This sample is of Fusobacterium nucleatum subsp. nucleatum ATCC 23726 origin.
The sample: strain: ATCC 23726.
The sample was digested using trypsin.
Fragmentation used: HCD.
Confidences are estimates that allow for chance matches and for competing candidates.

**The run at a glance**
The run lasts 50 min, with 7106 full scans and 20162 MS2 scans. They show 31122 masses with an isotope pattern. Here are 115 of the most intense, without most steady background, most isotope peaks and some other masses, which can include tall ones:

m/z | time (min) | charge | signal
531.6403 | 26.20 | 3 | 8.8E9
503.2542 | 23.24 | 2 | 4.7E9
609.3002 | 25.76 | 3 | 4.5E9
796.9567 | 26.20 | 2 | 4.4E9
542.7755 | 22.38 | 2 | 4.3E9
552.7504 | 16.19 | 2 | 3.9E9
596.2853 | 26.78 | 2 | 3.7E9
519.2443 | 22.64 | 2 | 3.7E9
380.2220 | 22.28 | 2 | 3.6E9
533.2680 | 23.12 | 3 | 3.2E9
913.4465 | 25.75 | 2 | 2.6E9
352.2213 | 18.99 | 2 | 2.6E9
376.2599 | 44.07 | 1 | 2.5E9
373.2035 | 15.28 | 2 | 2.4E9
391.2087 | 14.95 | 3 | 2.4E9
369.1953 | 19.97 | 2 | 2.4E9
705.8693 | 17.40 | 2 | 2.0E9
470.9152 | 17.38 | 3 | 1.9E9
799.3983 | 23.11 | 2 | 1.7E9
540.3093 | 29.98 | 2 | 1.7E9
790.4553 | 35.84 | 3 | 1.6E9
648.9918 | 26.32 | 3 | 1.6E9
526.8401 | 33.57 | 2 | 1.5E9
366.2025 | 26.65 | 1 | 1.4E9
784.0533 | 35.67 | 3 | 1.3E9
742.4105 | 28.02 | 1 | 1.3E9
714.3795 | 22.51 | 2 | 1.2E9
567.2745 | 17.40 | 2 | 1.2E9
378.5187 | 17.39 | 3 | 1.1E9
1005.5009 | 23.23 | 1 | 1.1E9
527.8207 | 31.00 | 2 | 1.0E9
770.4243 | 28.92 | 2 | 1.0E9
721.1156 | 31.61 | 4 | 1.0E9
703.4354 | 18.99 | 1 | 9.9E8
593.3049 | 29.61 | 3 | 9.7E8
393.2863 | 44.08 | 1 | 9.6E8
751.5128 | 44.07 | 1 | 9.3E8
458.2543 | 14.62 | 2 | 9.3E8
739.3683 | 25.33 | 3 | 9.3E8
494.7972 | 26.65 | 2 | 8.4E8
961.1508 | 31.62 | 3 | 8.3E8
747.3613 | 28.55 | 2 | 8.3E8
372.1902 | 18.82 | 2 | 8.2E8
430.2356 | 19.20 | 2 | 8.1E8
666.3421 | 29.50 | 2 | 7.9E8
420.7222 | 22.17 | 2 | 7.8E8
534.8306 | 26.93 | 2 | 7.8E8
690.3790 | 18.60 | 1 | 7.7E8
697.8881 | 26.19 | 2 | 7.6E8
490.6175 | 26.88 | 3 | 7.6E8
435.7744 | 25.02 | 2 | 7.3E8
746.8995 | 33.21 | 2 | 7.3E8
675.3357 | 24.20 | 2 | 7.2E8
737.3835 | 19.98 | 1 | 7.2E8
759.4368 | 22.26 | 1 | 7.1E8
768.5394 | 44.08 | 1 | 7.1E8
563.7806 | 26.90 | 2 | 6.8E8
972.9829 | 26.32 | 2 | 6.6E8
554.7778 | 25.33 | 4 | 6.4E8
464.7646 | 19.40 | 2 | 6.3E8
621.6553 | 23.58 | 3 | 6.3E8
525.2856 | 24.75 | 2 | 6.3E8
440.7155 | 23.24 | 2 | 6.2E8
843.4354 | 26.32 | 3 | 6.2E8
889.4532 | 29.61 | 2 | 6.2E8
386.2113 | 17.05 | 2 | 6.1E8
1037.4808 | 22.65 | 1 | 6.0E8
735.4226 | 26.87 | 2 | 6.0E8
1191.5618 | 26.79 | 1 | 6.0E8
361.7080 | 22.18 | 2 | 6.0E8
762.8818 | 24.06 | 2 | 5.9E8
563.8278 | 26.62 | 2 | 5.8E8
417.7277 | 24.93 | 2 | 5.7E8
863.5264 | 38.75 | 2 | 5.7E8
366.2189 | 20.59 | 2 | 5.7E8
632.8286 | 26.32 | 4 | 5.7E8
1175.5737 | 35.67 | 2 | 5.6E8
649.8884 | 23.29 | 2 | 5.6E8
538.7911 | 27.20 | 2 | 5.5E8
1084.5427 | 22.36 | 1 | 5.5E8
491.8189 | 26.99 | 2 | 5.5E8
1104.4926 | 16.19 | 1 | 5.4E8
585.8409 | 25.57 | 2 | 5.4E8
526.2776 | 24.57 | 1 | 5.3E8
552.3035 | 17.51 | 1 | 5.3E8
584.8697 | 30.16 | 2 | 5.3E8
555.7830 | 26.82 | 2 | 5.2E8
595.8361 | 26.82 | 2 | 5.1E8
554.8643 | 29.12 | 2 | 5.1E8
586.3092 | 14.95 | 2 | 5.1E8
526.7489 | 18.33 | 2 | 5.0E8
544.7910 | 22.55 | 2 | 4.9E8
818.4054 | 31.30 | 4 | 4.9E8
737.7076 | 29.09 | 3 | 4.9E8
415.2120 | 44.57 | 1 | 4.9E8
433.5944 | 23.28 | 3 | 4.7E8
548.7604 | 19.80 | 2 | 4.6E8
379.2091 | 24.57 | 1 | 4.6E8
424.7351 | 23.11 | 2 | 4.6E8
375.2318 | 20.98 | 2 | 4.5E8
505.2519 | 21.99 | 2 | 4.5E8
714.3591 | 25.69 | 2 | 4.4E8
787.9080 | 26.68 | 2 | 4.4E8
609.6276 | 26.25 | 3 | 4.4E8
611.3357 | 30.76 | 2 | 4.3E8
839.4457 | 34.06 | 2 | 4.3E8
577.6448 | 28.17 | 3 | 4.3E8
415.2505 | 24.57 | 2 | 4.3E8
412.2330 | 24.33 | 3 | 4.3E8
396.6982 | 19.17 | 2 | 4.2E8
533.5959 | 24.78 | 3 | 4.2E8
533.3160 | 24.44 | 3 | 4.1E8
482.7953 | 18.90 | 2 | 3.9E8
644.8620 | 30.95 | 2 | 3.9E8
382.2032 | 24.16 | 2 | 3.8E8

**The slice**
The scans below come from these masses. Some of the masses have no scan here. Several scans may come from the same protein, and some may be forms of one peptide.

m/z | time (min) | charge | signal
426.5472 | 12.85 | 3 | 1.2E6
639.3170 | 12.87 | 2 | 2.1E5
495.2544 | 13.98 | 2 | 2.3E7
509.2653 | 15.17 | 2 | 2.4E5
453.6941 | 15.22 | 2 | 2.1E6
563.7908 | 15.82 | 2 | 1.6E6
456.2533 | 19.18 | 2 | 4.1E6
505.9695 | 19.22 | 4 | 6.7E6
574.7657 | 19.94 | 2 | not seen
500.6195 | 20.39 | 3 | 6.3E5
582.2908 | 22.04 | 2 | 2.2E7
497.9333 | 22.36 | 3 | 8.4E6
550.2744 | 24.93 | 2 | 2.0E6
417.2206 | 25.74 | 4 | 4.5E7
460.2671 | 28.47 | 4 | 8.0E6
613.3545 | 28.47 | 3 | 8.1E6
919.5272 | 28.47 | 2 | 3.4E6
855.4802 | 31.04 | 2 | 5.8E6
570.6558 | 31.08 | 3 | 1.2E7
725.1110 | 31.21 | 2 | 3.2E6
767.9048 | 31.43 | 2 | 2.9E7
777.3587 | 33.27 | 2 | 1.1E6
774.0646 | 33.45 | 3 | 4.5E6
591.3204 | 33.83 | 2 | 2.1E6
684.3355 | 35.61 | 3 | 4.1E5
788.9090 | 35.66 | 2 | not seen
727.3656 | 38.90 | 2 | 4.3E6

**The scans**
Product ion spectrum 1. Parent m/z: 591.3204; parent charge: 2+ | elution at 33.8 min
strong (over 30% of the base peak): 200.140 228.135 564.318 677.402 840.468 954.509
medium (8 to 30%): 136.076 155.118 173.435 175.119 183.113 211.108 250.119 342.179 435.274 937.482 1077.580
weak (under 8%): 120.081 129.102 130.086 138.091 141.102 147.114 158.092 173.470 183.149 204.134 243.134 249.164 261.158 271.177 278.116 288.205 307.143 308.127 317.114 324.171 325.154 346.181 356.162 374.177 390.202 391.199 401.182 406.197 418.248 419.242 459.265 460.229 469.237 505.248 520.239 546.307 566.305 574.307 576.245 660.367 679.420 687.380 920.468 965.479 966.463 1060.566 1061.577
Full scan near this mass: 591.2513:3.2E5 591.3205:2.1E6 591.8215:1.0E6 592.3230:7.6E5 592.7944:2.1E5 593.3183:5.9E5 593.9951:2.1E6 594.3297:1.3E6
Fragment assignments:
mz,ion
175.119,y1
288.205,y2
435.274,y3
564.318,y4
677.402,y5
840.468,y6
954.509,y7
228.135,b2
342.179,b3
505.248,b4
158.092,y1-NH3
271.177,y2-NH3
418.248,y3-NH3
546.307,y4-H2O
937.482,y7-NH3
211.108,b2-NH3
324.171,b3-H2O
325.154,b3-NH3
200.140,a2
243.134,internal IE
250.119,internal NY-CO
278.116,internal NY
390.202,internal IEF
391.199,internal LNY
406.197,internal YIE
120.081,F immonium
136.076,Y immonium
Likeliest peptide: NLNYIEFLR
Assignment confidence: almost certain
Next best: none close

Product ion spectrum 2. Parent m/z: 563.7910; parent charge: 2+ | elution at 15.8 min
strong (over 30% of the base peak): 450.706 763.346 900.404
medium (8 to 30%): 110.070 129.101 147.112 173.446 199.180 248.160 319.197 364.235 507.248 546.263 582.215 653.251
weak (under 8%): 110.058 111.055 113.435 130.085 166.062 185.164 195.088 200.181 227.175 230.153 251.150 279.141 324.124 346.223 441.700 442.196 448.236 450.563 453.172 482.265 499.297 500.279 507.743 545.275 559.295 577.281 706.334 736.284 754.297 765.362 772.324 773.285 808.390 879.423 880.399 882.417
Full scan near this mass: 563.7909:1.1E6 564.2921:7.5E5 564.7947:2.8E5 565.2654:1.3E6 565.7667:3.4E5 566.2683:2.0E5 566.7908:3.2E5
Fragment assignments:
mz,ion
147.112,y1
248.160,y2
319.197,y3
448.236,y4
577.281,y5
706.334,y6
763.346,y7
900.404,y8
450.706,y8^2
507.248,y9^2
227.175,b2
364.235,b3
808.390,b7
879.423,b8
129.101,y1-H2O
130.085,y1-NH3
230.153,y2-H2O
441.700,y8-H2O^2
442.196,y8-NH3^2
346.223,b3-H2O
199.180,a2
195.088,internal HG
251.150,internal IH
453.172,internal HGEE
110.070,H immonium
Likeliest peptide: IIHGEEEATK
Assignment confidence: almost certain
Next best: none close

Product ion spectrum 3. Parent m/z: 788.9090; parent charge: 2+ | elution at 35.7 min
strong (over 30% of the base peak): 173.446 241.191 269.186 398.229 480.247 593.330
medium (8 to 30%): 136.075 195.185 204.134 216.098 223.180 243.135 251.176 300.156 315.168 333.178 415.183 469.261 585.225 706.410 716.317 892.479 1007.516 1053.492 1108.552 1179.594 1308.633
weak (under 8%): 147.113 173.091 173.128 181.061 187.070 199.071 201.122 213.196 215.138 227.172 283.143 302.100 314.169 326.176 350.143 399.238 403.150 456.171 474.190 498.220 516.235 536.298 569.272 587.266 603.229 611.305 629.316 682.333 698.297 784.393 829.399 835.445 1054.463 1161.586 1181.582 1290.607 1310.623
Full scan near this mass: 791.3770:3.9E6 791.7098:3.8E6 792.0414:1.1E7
Fragment assignments:
mz,ion
147.113,y1
204.134,y2
333.178,y3
480.247,y4
593.330,y5
706.410,y6
835.445,y7
892.479,y8
1007.516,y9
1108.552,y10
1179.594,y11
1308.633,y12
269.186,b2
398.229,b3
469.261,b4
315.168,y3-H2O
1161.586,y11-H2O
1290.607,y12-H2O
251.176,b2-H2O
241.191,a2
173.091,internal AT
187.070,internal GE
215.138,internal LE-CO
243.135,internal LE
300.156,internal GEI
302.100,internal DGE
314.169,internal LEA
403.150,internal TDGE
415.183,internal DGEI
Likeliest peptide: (ac)-LLEATDGEIIFEGK
Assignment confidence: about even
Next best: (ac)-LLEATDGEILFEGK, about even
Leucine and isoleucine cannot be told apart here.

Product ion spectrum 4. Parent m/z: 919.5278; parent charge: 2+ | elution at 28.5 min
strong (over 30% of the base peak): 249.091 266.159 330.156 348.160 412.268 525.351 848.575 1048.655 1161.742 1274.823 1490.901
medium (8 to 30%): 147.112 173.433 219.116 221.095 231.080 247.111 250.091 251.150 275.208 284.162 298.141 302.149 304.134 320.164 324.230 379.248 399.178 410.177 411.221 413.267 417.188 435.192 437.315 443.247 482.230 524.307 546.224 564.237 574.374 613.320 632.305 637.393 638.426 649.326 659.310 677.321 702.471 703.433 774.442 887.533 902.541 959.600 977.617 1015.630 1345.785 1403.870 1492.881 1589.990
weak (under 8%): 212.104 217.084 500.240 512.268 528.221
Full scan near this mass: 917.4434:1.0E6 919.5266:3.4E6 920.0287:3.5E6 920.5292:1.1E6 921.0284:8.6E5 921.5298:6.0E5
Fragment assignments:
mz,ion
147.112,y1
275.208,y2
412.268,y3
525.351,y4
848.575,y7
977.617,y8
1048.655,y9
1161.742,y10
1274.823,y11
1403.870,y12
1490.901,y13
249.091,b2
348.160,b3
435.192,b4
564.237,b5
677.321,b6
959.600,y8-H2O
231.080,b2-H2O
284.162,b3-CH4SO
500.240,b5-CH4SO
546.224,b5-H2O
613.320,b6-CH4SO
659.310,b6-H2O
221.095,a2
320.164,a3
649.326,a6
887.533,p-CH4SO^2
217.084,internal SE
251.150,internal IH
298.141,internal AEP
324.230,internal PLI
379.248,internal IHK
437.315,internal PLII
574.374,internal PLIIH
702.471,internal PLIIHK
Likeliest peptide: M(ox)TVSEIIAEPLIIHKK
Assignment confidence: almost certain
Next best: none close

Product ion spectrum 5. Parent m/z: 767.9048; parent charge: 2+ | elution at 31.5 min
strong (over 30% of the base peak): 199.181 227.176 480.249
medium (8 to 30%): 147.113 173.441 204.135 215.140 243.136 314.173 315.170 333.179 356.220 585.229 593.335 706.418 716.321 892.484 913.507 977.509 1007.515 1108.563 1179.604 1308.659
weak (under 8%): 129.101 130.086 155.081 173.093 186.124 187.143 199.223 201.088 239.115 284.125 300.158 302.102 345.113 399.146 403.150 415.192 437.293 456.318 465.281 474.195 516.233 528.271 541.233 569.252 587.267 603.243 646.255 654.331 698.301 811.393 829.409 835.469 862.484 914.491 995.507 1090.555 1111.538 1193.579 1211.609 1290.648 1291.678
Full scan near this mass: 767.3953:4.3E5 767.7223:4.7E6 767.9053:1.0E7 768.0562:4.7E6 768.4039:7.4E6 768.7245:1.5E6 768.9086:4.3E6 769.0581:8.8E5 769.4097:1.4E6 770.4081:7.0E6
Fragment assignments:
mz,ion
147.113,y1
204.135,y2
333.179,y3
480.249,y4
593.335,y5
706.418,y6
835.469,y7
892.484,y8
1007.515,y9
1108.563,y10
1179.604,y11
1308.659,y12
227.176,b2
356.220,b3
829.409,b8
130.086,y1-NH3
186.124,y2-H2O
315.170,y3-H2O
1090.555,y10-H2O
1290.648,y12-H2O
811.393,b8-H2O
199.181,a2
173.093,internal AT
201.088,internal EA
215.140,internal LE-CO
243.136,internal LE
300.158,internal GEI
302.102,internal DGE
314.173,internal LEA
403.150,internal TDGE
Likeliest peptide: LLEATDGEIIFEGK
Assignment confidence: about even
Next best: LLEATDGEILFEGK, about even
Leucine and isoleucine cannot be told apart here.

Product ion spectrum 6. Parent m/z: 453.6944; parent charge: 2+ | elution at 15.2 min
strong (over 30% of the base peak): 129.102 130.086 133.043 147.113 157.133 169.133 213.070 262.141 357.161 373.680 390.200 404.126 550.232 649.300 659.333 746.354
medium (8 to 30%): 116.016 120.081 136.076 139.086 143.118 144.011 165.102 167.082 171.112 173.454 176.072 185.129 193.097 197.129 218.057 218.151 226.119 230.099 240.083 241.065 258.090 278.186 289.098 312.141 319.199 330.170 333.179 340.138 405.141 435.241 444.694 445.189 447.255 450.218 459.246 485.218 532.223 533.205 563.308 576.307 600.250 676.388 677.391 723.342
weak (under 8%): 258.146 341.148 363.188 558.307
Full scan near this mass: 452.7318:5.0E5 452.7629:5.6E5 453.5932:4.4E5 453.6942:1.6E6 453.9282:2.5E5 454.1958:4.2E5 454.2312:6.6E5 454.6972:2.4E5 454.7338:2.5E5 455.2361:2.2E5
Fragment assignments:
mz,ion
147.113,y1
262.141,y2
333.179,y3
390.200,y4
550.232,y5
649.300,y6
746.354,y7
373.680,y7^2
258.090,b2
357.161,b3
129.102,y1-H2O
130.086,y1-NH3
532.223,y5-H2O
533.205,y5-NH3
240.083,b2-H2O
133.043,a1
230.099,a2
444.694,p-H2O^2
169.133,internal PV-CO
197.129,internal PV
289.098,internal C(cam)GA
404.126,internal C(cam)GAD
485.218,internal PVC(cam)GA
600.250,internal PVC(cam)GAD
Likeliest peptide: C(cam)PVC(cam)GADK
Assignment confidence: almost certain
Next best: none close

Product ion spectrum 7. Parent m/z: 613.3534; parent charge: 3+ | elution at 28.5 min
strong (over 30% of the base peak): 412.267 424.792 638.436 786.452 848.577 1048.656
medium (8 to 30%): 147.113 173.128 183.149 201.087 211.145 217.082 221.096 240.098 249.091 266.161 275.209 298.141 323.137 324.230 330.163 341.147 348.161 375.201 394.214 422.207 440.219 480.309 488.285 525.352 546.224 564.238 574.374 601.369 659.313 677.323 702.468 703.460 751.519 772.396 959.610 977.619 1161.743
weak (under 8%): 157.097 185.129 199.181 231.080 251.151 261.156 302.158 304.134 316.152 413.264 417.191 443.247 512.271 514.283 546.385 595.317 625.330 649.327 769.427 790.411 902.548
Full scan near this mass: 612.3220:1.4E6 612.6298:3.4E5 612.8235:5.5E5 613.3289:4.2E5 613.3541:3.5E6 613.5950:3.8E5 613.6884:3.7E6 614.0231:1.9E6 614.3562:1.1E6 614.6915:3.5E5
Same neutral mass as scan 4, at another charge and at about the same time. Shared peaks include that scan's y1, y2, y3, y4, y7, y8, y9 and y10.
Fragment assignments:
mz,ion
147.113,y1
275.209,y2
412.267,y3
525.352,y4
638.436,y5
751.519,y6
848.577,y7
424.792,y7^2
977.619,y8
1048.656,y9
1161.743,y10
249.091,b2
348.161,b3
564.238,b5
677.323,b6
790.411,b7
959.610,y8-H2O
480.309,y8-H2O^2
231.080,b2-H2O
546.224,b5-H2O
659.313,b6-H2O
772.396,b7-H2O
221.096,a2
649.327,a6
183.149,internal PL-CO
185.129,internal IA
201.087,internal AE
211.145,internal PL
217.082,internal SE
251.151,internal IH
266.161,internal HK
298.141,internal AEP
316.152,internal VSE
324.230,internal PLI
574.374,internal PLIIH
702.468,internal PLIIHK
Likeliest peptide: M(ox)TVSEIIAEPLIIHKK
Assignment confidence: almost certain
Next best: none close

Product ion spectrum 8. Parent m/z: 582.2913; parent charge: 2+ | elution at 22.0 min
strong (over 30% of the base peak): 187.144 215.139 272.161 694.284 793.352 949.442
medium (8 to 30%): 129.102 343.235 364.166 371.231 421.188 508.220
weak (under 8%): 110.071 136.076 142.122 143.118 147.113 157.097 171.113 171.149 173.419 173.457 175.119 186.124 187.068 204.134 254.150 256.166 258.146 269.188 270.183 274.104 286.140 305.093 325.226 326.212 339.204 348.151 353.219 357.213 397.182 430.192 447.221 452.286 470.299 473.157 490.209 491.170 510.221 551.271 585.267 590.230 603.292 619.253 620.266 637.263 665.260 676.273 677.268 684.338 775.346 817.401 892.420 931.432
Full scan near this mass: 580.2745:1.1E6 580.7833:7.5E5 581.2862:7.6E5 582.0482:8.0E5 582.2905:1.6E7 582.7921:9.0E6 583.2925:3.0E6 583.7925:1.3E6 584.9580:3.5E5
Fragment assignments:
mz,ion
147.113,y1
204.134,y2
364.166,y3
421.188,y4
508.220,y5
637.263,y6
694.284,y7
793.352,y8
397.182,y8^2
892.420,y9
949.442,y10
215.139,b2
272.161,b3
371.231,b4
470.299,b5
129.102,y1-H2O
186.124,y2-H2O
490.209,y5-H2O
619.253,y6-H2O
676.273,y7-H2O
775.346,y8-H2O
931.432,y10-H2O
254.150,b3-H2O
353.219,b4-H2O
452.286,b5-H2O
187.144,a2
343.235,a4
143.118,internal LG-CO
157.097,internal GV
171.113,internal LG
256.166,internal GVV
270.183,internal LGV
274.104,internal GES
286.140,internal VGE
305.093,internal SGC(cam)
Likeliest peptide: TLGVVGESGC(cam)GK
Assignment confidence: almost certain
Next best: none close

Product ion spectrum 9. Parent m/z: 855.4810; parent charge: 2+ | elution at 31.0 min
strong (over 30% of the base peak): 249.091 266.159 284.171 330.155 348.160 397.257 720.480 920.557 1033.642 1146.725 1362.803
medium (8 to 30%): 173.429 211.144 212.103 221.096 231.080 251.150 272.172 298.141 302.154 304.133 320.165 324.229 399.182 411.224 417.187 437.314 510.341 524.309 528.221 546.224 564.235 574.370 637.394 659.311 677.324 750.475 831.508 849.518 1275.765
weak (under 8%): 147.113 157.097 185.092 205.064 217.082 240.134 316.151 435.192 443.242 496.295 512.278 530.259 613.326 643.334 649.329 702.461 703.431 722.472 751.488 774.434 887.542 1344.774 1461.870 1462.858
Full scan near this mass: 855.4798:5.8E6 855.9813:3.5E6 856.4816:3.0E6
Relative to scan 7, the neutral mass is about 128.09 Da lighter. The peaks in common include scan 7's b2, b3, b5, b6 and y1. Moved by the same mass: that scan's y3 to 284.171 (y2 here), y4 to 397.257 (y3 here), y5 to 510.341 (y4 here), y7 to 720.480 (y6 here), y8 to 849.518 (y7 here).
Fragment assignments:
mz,ion
147.113,y1
284.171,y2
397.257,y3
510.341,y4
720.480,y6
849.518,y7
920.557,y8
1033.642,y9
1146.725,y10
1275.765,y11
1362.803,y12
1461.870,y13
249.091,b2
348.160,b3
435.192,b4
564.235,b5
677.324,b6
831.508,y7-H2O
185.092,b2-CH4SO
231.080,b2-H2O
546.224,b5-H2O
659.311,b6-H2O
221.096,a2
320.165,a3
211.144,internal PL
217.082,internal SE
251.150,internal IH
298.141,internal AEP
316.151,internal VSE
324.229,internal PLI
411.224,internal IAEP
437.314,internal PLII
574.370,internal PLIIH
Likeliest peptide: M(ox)TVSEIIAEPLIIHK
Assignment confidence: almost certain
Next best: none close

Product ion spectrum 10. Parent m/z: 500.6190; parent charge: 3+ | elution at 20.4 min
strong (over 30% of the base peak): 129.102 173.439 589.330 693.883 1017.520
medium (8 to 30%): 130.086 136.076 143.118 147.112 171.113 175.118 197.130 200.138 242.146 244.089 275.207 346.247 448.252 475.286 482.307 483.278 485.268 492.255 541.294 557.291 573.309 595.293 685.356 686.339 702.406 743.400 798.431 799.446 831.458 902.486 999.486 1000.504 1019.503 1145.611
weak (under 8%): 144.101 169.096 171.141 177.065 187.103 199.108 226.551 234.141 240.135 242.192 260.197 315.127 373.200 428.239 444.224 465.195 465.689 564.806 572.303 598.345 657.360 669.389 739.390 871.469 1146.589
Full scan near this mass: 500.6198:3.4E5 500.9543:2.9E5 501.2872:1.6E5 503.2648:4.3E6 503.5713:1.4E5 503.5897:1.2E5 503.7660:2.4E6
Fragment assignments:
mz,ion
147.112,y1
275.207,y2
346.247,y3
475.286,y4
589.330,y5
702.406,y6
831.458,y7
902.486,y8
1017.520,y9
1145.611,y10
573.309,y10^2
693.883,y13^2
171.113,b2
242.146,b3
598.345,b6
669.389,b7
798.431,b8
129.102,y1-H2O
130.086,y1-NH3
572.303,y5-NH3
1000.504,y9-NH3
564.806,y10-NH3^2
143.118,a2
200.138,internal AK
315.127,internal NEA
Likeliest peptide: LGALKDAEINEAKK
Assignment confidence: almost certain
Next best: none close

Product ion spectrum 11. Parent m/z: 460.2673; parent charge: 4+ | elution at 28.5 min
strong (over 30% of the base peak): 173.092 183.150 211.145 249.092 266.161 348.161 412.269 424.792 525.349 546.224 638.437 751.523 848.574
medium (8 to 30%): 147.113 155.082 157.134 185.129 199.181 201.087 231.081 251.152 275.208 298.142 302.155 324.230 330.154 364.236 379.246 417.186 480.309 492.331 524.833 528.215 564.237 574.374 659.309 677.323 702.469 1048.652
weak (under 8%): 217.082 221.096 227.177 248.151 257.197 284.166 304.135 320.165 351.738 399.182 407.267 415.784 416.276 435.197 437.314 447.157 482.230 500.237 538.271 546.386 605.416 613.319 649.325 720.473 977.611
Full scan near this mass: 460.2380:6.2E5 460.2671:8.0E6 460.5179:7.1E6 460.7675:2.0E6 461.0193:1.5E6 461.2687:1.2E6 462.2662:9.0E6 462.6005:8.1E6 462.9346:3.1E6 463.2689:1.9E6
Same neutral mass as scan 4, at another charge and at about the same time. The peaks in common include scan 4's b6, y1, y2, y3, y4, y7, y8 and y9.
Fragment assignments:
mz,ion
147.113,y1
275.208,y2
412.269,y3
525.349,y4
638.437,y5
751.523,y6
848.574,y7
424.792,y7^2
977.611,y8
1048.652,y9
524.833,y9^2
249.092,b2
348.161,b3
435.197,b4
564.237,b5
677.323,b6
257.197,y2-H2O
416.276,y7-NH3^2
480.309,y8-H2O^2
231.081,b2-H2O
330.154,b3-H2O
417.186,b4-H2O
500.237,b5-CH4SO
546.224,b5-H2O
613.319,b6-CH4SO
659.309,b6-H2O
221.096,a2
320.165,a3
649.325,a6
157.134,internal IA-CO
173.092,internal AE-CO
183.150,internal PL-CO
185.129,internal IA
199.181,internal II-CO
201.087,internal AE
211.145,internal PL
217.082,internal SE
227.177,internal II
251.152,internal IH
266.161,internal HK
298.142,internal AEP
324.230,internal PLI
364.236,internal IIH
379.246,internal IHK
437.314,internal PLII
492.331,internal IIHK
574.374,internal PLIIH
702.469,internal PLIIHK
Likeliest peptide: M(ox)TVSEIIAEPLIIHKK
Assignment confidence: almost certain
Next best: none close

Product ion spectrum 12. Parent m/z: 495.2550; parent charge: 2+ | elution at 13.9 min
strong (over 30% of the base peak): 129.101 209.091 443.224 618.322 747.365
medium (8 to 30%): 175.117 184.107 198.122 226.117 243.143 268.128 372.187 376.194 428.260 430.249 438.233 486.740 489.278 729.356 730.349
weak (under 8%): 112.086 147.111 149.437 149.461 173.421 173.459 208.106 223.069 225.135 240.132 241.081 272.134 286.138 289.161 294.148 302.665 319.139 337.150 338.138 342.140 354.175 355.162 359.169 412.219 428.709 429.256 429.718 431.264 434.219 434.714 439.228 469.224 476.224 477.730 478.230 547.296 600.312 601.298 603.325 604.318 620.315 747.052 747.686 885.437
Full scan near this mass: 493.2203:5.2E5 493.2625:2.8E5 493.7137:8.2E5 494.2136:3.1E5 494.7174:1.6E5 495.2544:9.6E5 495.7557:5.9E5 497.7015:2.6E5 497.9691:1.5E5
Fragment assignments:
mz,ion
175.117,y1
289.161,y2
376.194,y3
489.278,y4
618.322,y5
747.365,y6
438.233,y7^2
243.143,b2
372.187,b3
272.134,y2-NH3
359.169,y3-NH3
600.312,y5-H2O
601.298,y5-NH3
729.356,y6-H2O
429.718,y7-NH3^2
225.135,b2-H2O
226.117,b2-NH3
354.175,b3-H2O
355.162,b3-NH3
486.740,p-NH3^2
112.086,R-NH3 immonium
Likeliest peptide: NKEELSNR
Assignment confidence: almost certain
Next best: none close

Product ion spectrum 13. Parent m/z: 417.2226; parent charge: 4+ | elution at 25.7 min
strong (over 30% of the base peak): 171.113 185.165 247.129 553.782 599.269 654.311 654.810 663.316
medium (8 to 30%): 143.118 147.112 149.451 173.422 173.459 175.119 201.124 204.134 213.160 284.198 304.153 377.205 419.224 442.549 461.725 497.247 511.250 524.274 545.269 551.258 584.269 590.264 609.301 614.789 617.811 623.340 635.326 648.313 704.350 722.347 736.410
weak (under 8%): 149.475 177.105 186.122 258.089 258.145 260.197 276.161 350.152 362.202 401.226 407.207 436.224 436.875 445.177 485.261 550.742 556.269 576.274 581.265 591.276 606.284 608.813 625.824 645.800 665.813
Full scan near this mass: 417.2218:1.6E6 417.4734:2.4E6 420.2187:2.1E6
Fragment assignments: no ion series assigned
Likeliest peptide: unknown

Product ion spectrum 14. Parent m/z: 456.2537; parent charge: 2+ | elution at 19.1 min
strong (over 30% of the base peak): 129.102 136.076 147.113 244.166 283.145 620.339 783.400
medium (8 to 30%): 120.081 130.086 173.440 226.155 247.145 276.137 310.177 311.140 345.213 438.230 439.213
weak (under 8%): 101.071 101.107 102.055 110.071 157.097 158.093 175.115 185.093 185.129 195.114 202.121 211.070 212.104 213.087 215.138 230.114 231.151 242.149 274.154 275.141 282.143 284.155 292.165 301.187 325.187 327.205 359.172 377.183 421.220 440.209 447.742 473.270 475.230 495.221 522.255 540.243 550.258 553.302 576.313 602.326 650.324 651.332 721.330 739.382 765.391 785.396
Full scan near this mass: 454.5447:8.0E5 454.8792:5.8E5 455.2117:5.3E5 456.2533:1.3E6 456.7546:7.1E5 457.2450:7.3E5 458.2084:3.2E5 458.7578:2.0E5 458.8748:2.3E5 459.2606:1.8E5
Fragment assignments:
mz,ion
147.113,y1
244.166,y2
345.213,y3
473.270,y4
620.339,y5
783.400,y6
292.165,b2
765.391,b6
129.102,y1-H2O
130.086,y1-NH3
226.155,y2-H2O
327.205,y3-H2O
602.326,y5-H2O
274.154,b2-H2O
275.141,b2-NH3
421.220,b3-H2O
650.324,b5-H2O
101.107,a1
447.742,p-NH3^2
212.104,internal QT-H2O
230.114,internal QT
283.145,internal YF-CO
311.140,internal YF
359.172,internal FQT-H2O
377.183,internal FQT
540.243,internal YFQT
101.071,Q immonium
120.081,F immonium
136.076,Y immonium
Likeliest peptide: KYFQTPK
Assignment confidence: almost certain
Next best: none close

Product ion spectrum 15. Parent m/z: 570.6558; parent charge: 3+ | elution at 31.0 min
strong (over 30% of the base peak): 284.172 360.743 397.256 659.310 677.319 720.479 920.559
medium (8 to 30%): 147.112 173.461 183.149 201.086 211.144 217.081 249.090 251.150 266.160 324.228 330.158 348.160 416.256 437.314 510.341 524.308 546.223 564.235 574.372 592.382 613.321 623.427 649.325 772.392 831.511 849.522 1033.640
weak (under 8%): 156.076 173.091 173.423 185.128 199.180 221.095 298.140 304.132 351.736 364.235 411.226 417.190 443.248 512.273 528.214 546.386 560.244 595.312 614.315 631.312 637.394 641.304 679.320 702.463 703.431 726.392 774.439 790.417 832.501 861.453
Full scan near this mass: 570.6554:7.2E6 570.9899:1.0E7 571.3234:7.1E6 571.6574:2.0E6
Same neutral mass as scan 9, at another charge and at about the same time. The peaks in common include scan 9's y1, y2, y3, y4, y6, y7, y8 and y9.
Fragment assignments:
mz,ion
147.112,y1
284.172,y2
397.256,y3
510.341,y4
623.427,y5
720.479,y6
360.743,y6^2
849.522,y7
920.559,y8
1033.640,y9
249.090,b2
348.160,b3
564.235,b5
677.319,b6
266.160,y2-H2O
831.511,y7-H2O
832.501,y7-NH3
416.256,y7-H2O^2
546.223,b5-H2O
613.321,b6-CH4SO
659.310,b6-H2O
772.392,b7-H2O
221.095,a2
649.325,a6
173.091,internal AE-CO
183.149,internal PL-CO
185.128,internal IA
201.086,internal AE
211.144,internal PL
217.081,internal SE
251.150,internal IH
298.140,internal AEP
324.228,internal PLI
364.235,internal IIH
411.226,internal IAEP
437.314,internal PLII
443.248,internal SEII
574.372,internal PLIIH
Likeliest peptide: M(ox)TVSEIIAEPLIIHK
Assignment confidence: almost certain
Next best: none close

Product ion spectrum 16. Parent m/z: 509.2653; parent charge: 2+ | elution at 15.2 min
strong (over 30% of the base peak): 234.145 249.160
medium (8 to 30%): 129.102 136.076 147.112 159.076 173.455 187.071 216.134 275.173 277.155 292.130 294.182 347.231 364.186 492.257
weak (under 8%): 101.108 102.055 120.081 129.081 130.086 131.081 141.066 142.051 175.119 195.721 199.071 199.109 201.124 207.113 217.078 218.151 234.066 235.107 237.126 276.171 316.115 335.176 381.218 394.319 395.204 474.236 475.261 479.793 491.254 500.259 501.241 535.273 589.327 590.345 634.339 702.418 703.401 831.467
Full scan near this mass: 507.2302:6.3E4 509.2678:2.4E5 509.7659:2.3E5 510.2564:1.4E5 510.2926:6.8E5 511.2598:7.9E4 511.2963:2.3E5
Compared with scan 10, the neutral mass is about 482.32 Da lighter. Recurring here: that scan's y1, y5, y6 and y7. Shifted by that mass: that scan's b7 to 187.071 (b2 here), b8 to 316.115 (b3 here).
Fragment assignments:
mz,ion
147.112,y1
589.327,y5
702.418,y6
831.467,y7
187.071,b2
316.115,b3
129.102,y1-H2O
130.086,y1-NH3
159.076,a2
500.259,p-H2O^2
101.108,K immonium
102.055,E immonium
Likeliest peptide: DAEINEAKK
Assignment confidence: highly likely
Next best: none close

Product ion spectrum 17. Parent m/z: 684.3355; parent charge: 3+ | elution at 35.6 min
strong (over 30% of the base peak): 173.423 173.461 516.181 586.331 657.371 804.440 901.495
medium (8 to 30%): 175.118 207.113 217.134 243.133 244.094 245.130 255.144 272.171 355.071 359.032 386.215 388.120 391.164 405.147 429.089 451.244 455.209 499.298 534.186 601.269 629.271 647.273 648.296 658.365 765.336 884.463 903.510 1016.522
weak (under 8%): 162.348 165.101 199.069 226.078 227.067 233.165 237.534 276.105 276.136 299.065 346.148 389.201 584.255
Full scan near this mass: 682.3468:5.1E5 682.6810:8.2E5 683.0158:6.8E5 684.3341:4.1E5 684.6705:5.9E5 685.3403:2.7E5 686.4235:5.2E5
Fragment assignments:
mz,ion
175.118,y1
272.171,y2
386.215,y3
499.298,y4
586.331,y5
657.371,y6
804.440,y7
901.495,y8
451.244,y8^2
1016.522,y9
534.186,b4
647.273,b5
255.144,y2-NH3
884.463,y8-NH3
388.120,b3-H2O
516.181,b4-H2O
629.271,b5-H2O
217.134,internal PF-CO
244.094,internal QD
245.130,internal PF
276.136,internal FQ
391.164,internal FQD
405.147,internal EM(ox)Q
Likeliest peptide: EEM(ox)QIIFQDPFASLNPR
Assignment confidence: almost certain
Next best: none close

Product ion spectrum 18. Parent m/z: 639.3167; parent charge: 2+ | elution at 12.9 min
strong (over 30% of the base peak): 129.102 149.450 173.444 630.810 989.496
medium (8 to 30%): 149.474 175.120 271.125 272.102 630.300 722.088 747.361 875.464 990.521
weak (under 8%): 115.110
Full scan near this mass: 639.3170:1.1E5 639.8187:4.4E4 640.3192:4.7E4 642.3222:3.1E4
Fragment assignments:
mz,ion
175.120,y1
747.361,y6
875.464,y7
989.496,y8
271.125,b2-H2O
272.102,b2-NH3
630.300,p-H2O^2
630.810,p-NH3^2
Likeliest peptide: C(cam)KNKEELSNR
Assignment confidence: highly likely
Next best: none close

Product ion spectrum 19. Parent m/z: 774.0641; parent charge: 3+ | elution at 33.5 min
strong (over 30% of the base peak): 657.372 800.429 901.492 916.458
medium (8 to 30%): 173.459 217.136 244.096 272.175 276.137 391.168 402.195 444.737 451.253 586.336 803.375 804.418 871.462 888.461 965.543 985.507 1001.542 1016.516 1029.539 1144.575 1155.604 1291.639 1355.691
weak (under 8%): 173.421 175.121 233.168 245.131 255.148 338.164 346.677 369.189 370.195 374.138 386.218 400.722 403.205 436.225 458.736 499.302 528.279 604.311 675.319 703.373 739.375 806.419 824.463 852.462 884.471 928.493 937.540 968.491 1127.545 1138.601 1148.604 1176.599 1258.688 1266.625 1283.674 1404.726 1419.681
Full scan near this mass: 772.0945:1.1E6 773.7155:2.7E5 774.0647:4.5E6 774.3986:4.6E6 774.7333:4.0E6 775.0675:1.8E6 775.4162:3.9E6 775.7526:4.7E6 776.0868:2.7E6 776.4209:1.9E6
Fragment assignments:
mz,ion
175.121,y1
272.175,y2
386.218,y3
499.302,y4
586.336,y5
657.372,y6
901.492,y8
451.253,y8^2
1016.516,y9
1144.575,y10
1291.639,y11
1404.726,y12
528.279,b4
675.319,b5
338.164,b5^2
803.375,b6
402.195,b6^2
916.458,b7
458.736,b7^2
1029.539,b8
1176.599,b9
1419.681,b11
255.148,y2-NH3
369.189,y3-NH3
884.471,y8-NH3
1127.545,y10-NH3
888.461,y15-NH3^2
739.375,b6-CH4SO
852.462,b7-CH4SO
965.543,b8-CH4SO
217.136,internal PF-CO
244.096,internal QD
245.131,internal PF
276.137,internal FQ
Likeliest peptide: IREEM(ox)QIIFQDPFASLNPR
Assignment confidence: about even
Next best: LREEM(ox)QIIFQDPFASLNPR, about even
Leucine and isoleucine cannot be told apart here.

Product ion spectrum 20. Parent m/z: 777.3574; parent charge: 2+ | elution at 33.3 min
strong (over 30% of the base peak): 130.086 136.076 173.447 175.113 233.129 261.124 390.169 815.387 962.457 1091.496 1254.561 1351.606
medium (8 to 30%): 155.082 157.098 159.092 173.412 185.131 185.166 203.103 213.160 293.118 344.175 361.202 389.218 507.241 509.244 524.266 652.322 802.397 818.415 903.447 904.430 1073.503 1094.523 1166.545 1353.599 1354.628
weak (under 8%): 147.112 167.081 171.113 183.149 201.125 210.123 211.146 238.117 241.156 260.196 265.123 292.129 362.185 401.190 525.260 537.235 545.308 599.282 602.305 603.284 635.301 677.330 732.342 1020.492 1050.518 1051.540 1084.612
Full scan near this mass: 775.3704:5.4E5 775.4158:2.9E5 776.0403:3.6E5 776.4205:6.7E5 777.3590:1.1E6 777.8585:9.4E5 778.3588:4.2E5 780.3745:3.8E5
Fragment assignments:
mz,ion
361.202,y2
524.266,y3
652.322,y4
815.387,y5
962.457,y6
1091.496,y7
1254.561,y8
1351.606,y9
203.103,b2
344.175,y2-NH3
507.241,y3-NH3
635.301,y4-NH3
233.129,internal PY-CO
261.124,internal PY
292.129,internal YQ
390.169,internal PYE
537.235,internal PYEF
136.076,Y immonium
159.092,W immonium
Likeliest peptide: TTPYEFYQYWR
Assignment confidence: almost certain
Next best: none close

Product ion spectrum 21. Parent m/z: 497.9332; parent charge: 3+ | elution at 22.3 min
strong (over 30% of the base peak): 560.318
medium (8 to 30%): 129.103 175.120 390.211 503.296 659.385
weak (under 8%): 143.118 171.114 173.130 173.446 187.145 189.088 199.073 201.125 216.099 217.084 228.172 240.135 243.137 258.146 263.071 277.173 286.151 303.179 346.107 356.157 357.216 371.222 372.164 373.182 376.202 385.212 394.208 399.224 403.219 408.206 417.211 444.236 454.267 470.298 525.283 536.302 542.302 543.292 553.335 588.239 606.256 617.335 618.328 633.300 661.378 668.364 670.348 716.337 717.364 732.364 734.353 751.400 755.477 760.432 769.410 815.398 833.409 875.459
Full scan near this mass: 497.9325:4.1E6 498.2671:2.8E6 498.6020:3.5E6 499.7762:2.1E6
Fragment assignments:
mz,ion
175.120,y1
303.179,y2
390.211,y3
503.296,y4
560.318,y5
659.385,y6
760.432,y7
875.459,y8
228.172,b2
357.216,b3
470.298,b4
617.335,b5
732.364,b6
833.409,b7
417.211,b7^2
286.151,y2-NH3
373.182,y3-NH3
542.302,y5-H2O
543.292,y5-NH3
553.335,b5-CH4SO
668.364,b6-CH4SO
769.410,b7-CH4SO
815.398,b7-H2O
408.206,b7-H2O^2
143.118,internal GL-CO
171.114,internal GL
173.130,internal TV-CO
189.088,internal DT-CO
199.073,internal DT-H2O
201.125,internal TV
216.099,internal SQ
217.084,internal DT
240.135,internal KE-H2O
243.137,internal EL
258.146,internal KE
263.071,internal M(ox)D
Likeliest peptide: VKELM(ox)DTVGLSQR
Assignment confidence: almost certain
Next best: none close

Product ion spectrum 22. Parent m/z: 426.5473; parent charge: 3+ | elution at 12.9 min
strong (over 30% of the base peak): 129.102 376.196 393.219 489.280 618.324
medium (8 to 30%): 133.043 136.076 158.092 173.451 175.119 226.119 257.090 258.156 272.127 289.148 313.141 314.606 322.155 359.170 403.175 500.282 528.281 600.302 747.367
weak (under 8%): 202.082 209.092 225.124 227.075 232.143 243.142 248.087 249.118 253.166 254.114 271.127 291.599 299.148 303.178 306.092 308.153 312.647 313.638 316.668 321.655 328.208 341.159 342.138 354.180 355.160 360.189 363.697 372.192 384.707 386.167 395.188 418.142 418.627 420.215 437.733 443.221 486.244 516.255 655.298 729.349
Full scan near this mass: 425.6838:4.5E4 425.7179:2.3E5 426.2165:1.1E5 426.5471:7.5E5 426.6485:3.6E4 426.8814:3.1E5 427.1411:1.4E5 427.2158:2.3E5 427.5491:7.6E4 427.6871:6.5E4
Against scan 12, the neutral mass is about 288.12 Da heavier. The peaks in common include that scan's y1, y3, y4, y5 and y6.
Fragment assignments:
mz,ion
175.119,y1
376.196,y3
489.280,y4
618.324,y5
747.367,y6
403.175,b3
158.092,y1-NH3
359.170,y3-NH3
271.127,b2-H2O
321.655,b5-H2O^2
133.043,a1
354.180,internal NKE-H2O
372.192,internal NKE
500.282,internal KNKE
Likeliest peptide: C(cam)KNKEELSNR
Assignment confidence: almost certain
Next best: none close

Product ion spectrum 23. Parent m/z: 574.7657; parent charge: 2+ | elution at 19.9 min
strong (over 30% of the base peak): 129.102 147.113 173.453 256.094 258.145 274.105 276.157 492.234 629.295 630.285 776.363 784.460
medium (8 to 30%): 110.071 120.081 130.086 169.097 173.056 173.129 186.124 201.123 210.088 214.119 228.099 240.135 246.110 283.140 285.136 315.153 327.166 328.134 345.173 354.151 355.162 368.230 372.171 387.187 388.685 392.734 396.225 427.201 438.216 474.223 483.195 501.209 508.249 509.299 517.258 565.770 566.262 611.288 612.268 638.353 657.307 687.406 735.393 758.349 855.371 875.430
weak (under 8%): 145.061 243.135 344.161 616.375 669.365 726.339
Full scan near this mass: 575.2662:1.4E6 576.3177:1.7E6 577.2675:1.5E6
Fragment assignments:
mz,ion
147.113,y1
276.157,y2
492.234,y4
629.295,y5
315.153,y5^2
776.363,y6
388.685,y6^2
875.430,y7
438.216,y7^2
517.258,y9^2
173.056,b2
274.105,b3
657.307,b6
129.102,y1-H2O
130.086,y1-NH3
258.145,y2-H2O
387.187,y3-H2O
474.223,y4-H2O
611.288,y5-H2O
612.268,y5-NH3
758.349,y6-H2O
508.249,y9-H2O^2
256.094,b3-H2O
355.162,b4-H2O
855.371,b8-H2O
145.061,a2
246.110,a3
565.770,p-H2O^2
566.262,p-NH3^2
173.129,internal TV-CO
201.123,internal TV
285.136,internal FH
372.171,internal FHS
501.209,internal FHSE
110.071,H immonium
120.081,F immonium
Likeliest peptide: N(deam)GTVFHSEEK
Assignment confidence: almost certain
Next best: none close

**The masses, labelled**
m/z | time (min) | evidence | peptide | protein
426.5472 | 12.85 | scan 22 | C(cam)KNKEELSNR | oppF4
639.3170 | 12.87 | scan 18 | C(cam)KNKEELSNR | oppF4
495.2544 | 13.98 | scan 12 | NKEELSNR | oppF4
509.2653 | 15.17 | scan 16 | DAEINEAKK | tyrS
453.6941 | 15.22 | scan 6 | C(cam)PVC(cam)GADK | rbr
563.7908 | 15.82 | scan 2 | IIHGEEEATK | tyrS
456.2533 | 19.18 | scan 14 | KYFQTPK | oppF4
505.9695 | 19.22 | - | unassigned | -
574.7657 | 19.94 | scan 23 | N(deam)GTVFHSEEK | rbr
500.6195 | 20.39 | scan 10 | LGALKDAEINEAKK | tyrS
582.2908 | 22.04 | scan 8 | TLGVVGESGC(cam)GK | oppF4
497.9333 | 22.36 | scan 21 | VKELM(ox)DTVGLSQR | oppF4
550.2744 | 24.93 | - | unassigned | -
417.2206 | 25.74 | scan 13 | unassigned | -
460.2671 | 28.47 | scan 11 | M(ox)TVSEIIAEPLIIHKK | oppF4
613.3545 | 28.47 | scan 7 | M(ox)TVSEIIAEPLIIHKK | oppF4
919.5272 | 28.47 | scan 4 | M(ox)TVSEIIAEPLIIHKK | oppF4
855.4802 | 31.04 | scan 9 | M(ox)TVSEIIAEPLIIHK | oppF4
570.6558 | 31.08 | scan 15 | M(ox)TVSEIIAEPLIIHK | oppF4
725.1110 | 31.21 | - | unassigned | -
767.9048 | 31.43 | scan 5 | LLEATDGEIIFEGK (I or L uncertain) | oppF4
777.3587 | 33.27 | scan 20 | TTPYEFYQYWR | tyrS
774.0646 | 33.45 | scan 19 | IREEM(ox)QIIFQDPFASLNPR (I or L uncertain) | oppF4
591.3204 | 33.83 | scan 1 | NLNYIEFLR | tyrS
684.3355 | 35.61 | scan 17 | EEM(ox)QIIFQDPFASLNPR | oppF4
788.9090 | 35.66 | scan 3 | (ac)-LLEATDGEIIFEGK (I or L uncertain) | oppF4
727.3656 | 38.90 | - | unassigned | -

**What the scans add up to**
- Scans 1, 2, 10, 16 and 20: 5 peptides of Tyrosine--tRNA ligase (tyrS, Q8RH57). These scans cover residues 132-140, 248-258, 283-296 and 305-314 of its 406 residues.
- Scans 3, 4, 5, 7, 8, 9, 11, 12, 14, 15, 17, 18, 19, 21 and 22: 10 peptides of ABC transporter, ATP-binding protein (oppF4, D5RBU9). These scans cover residues 13-19, 37-48, 58-71 and 84-141 of its 324 residues.
- Scans 6 and 23: 2 peptides of Rubredoxin (rbr, D5RD91). These scans cover residues 140-149 and 170-177 of its 187 residues.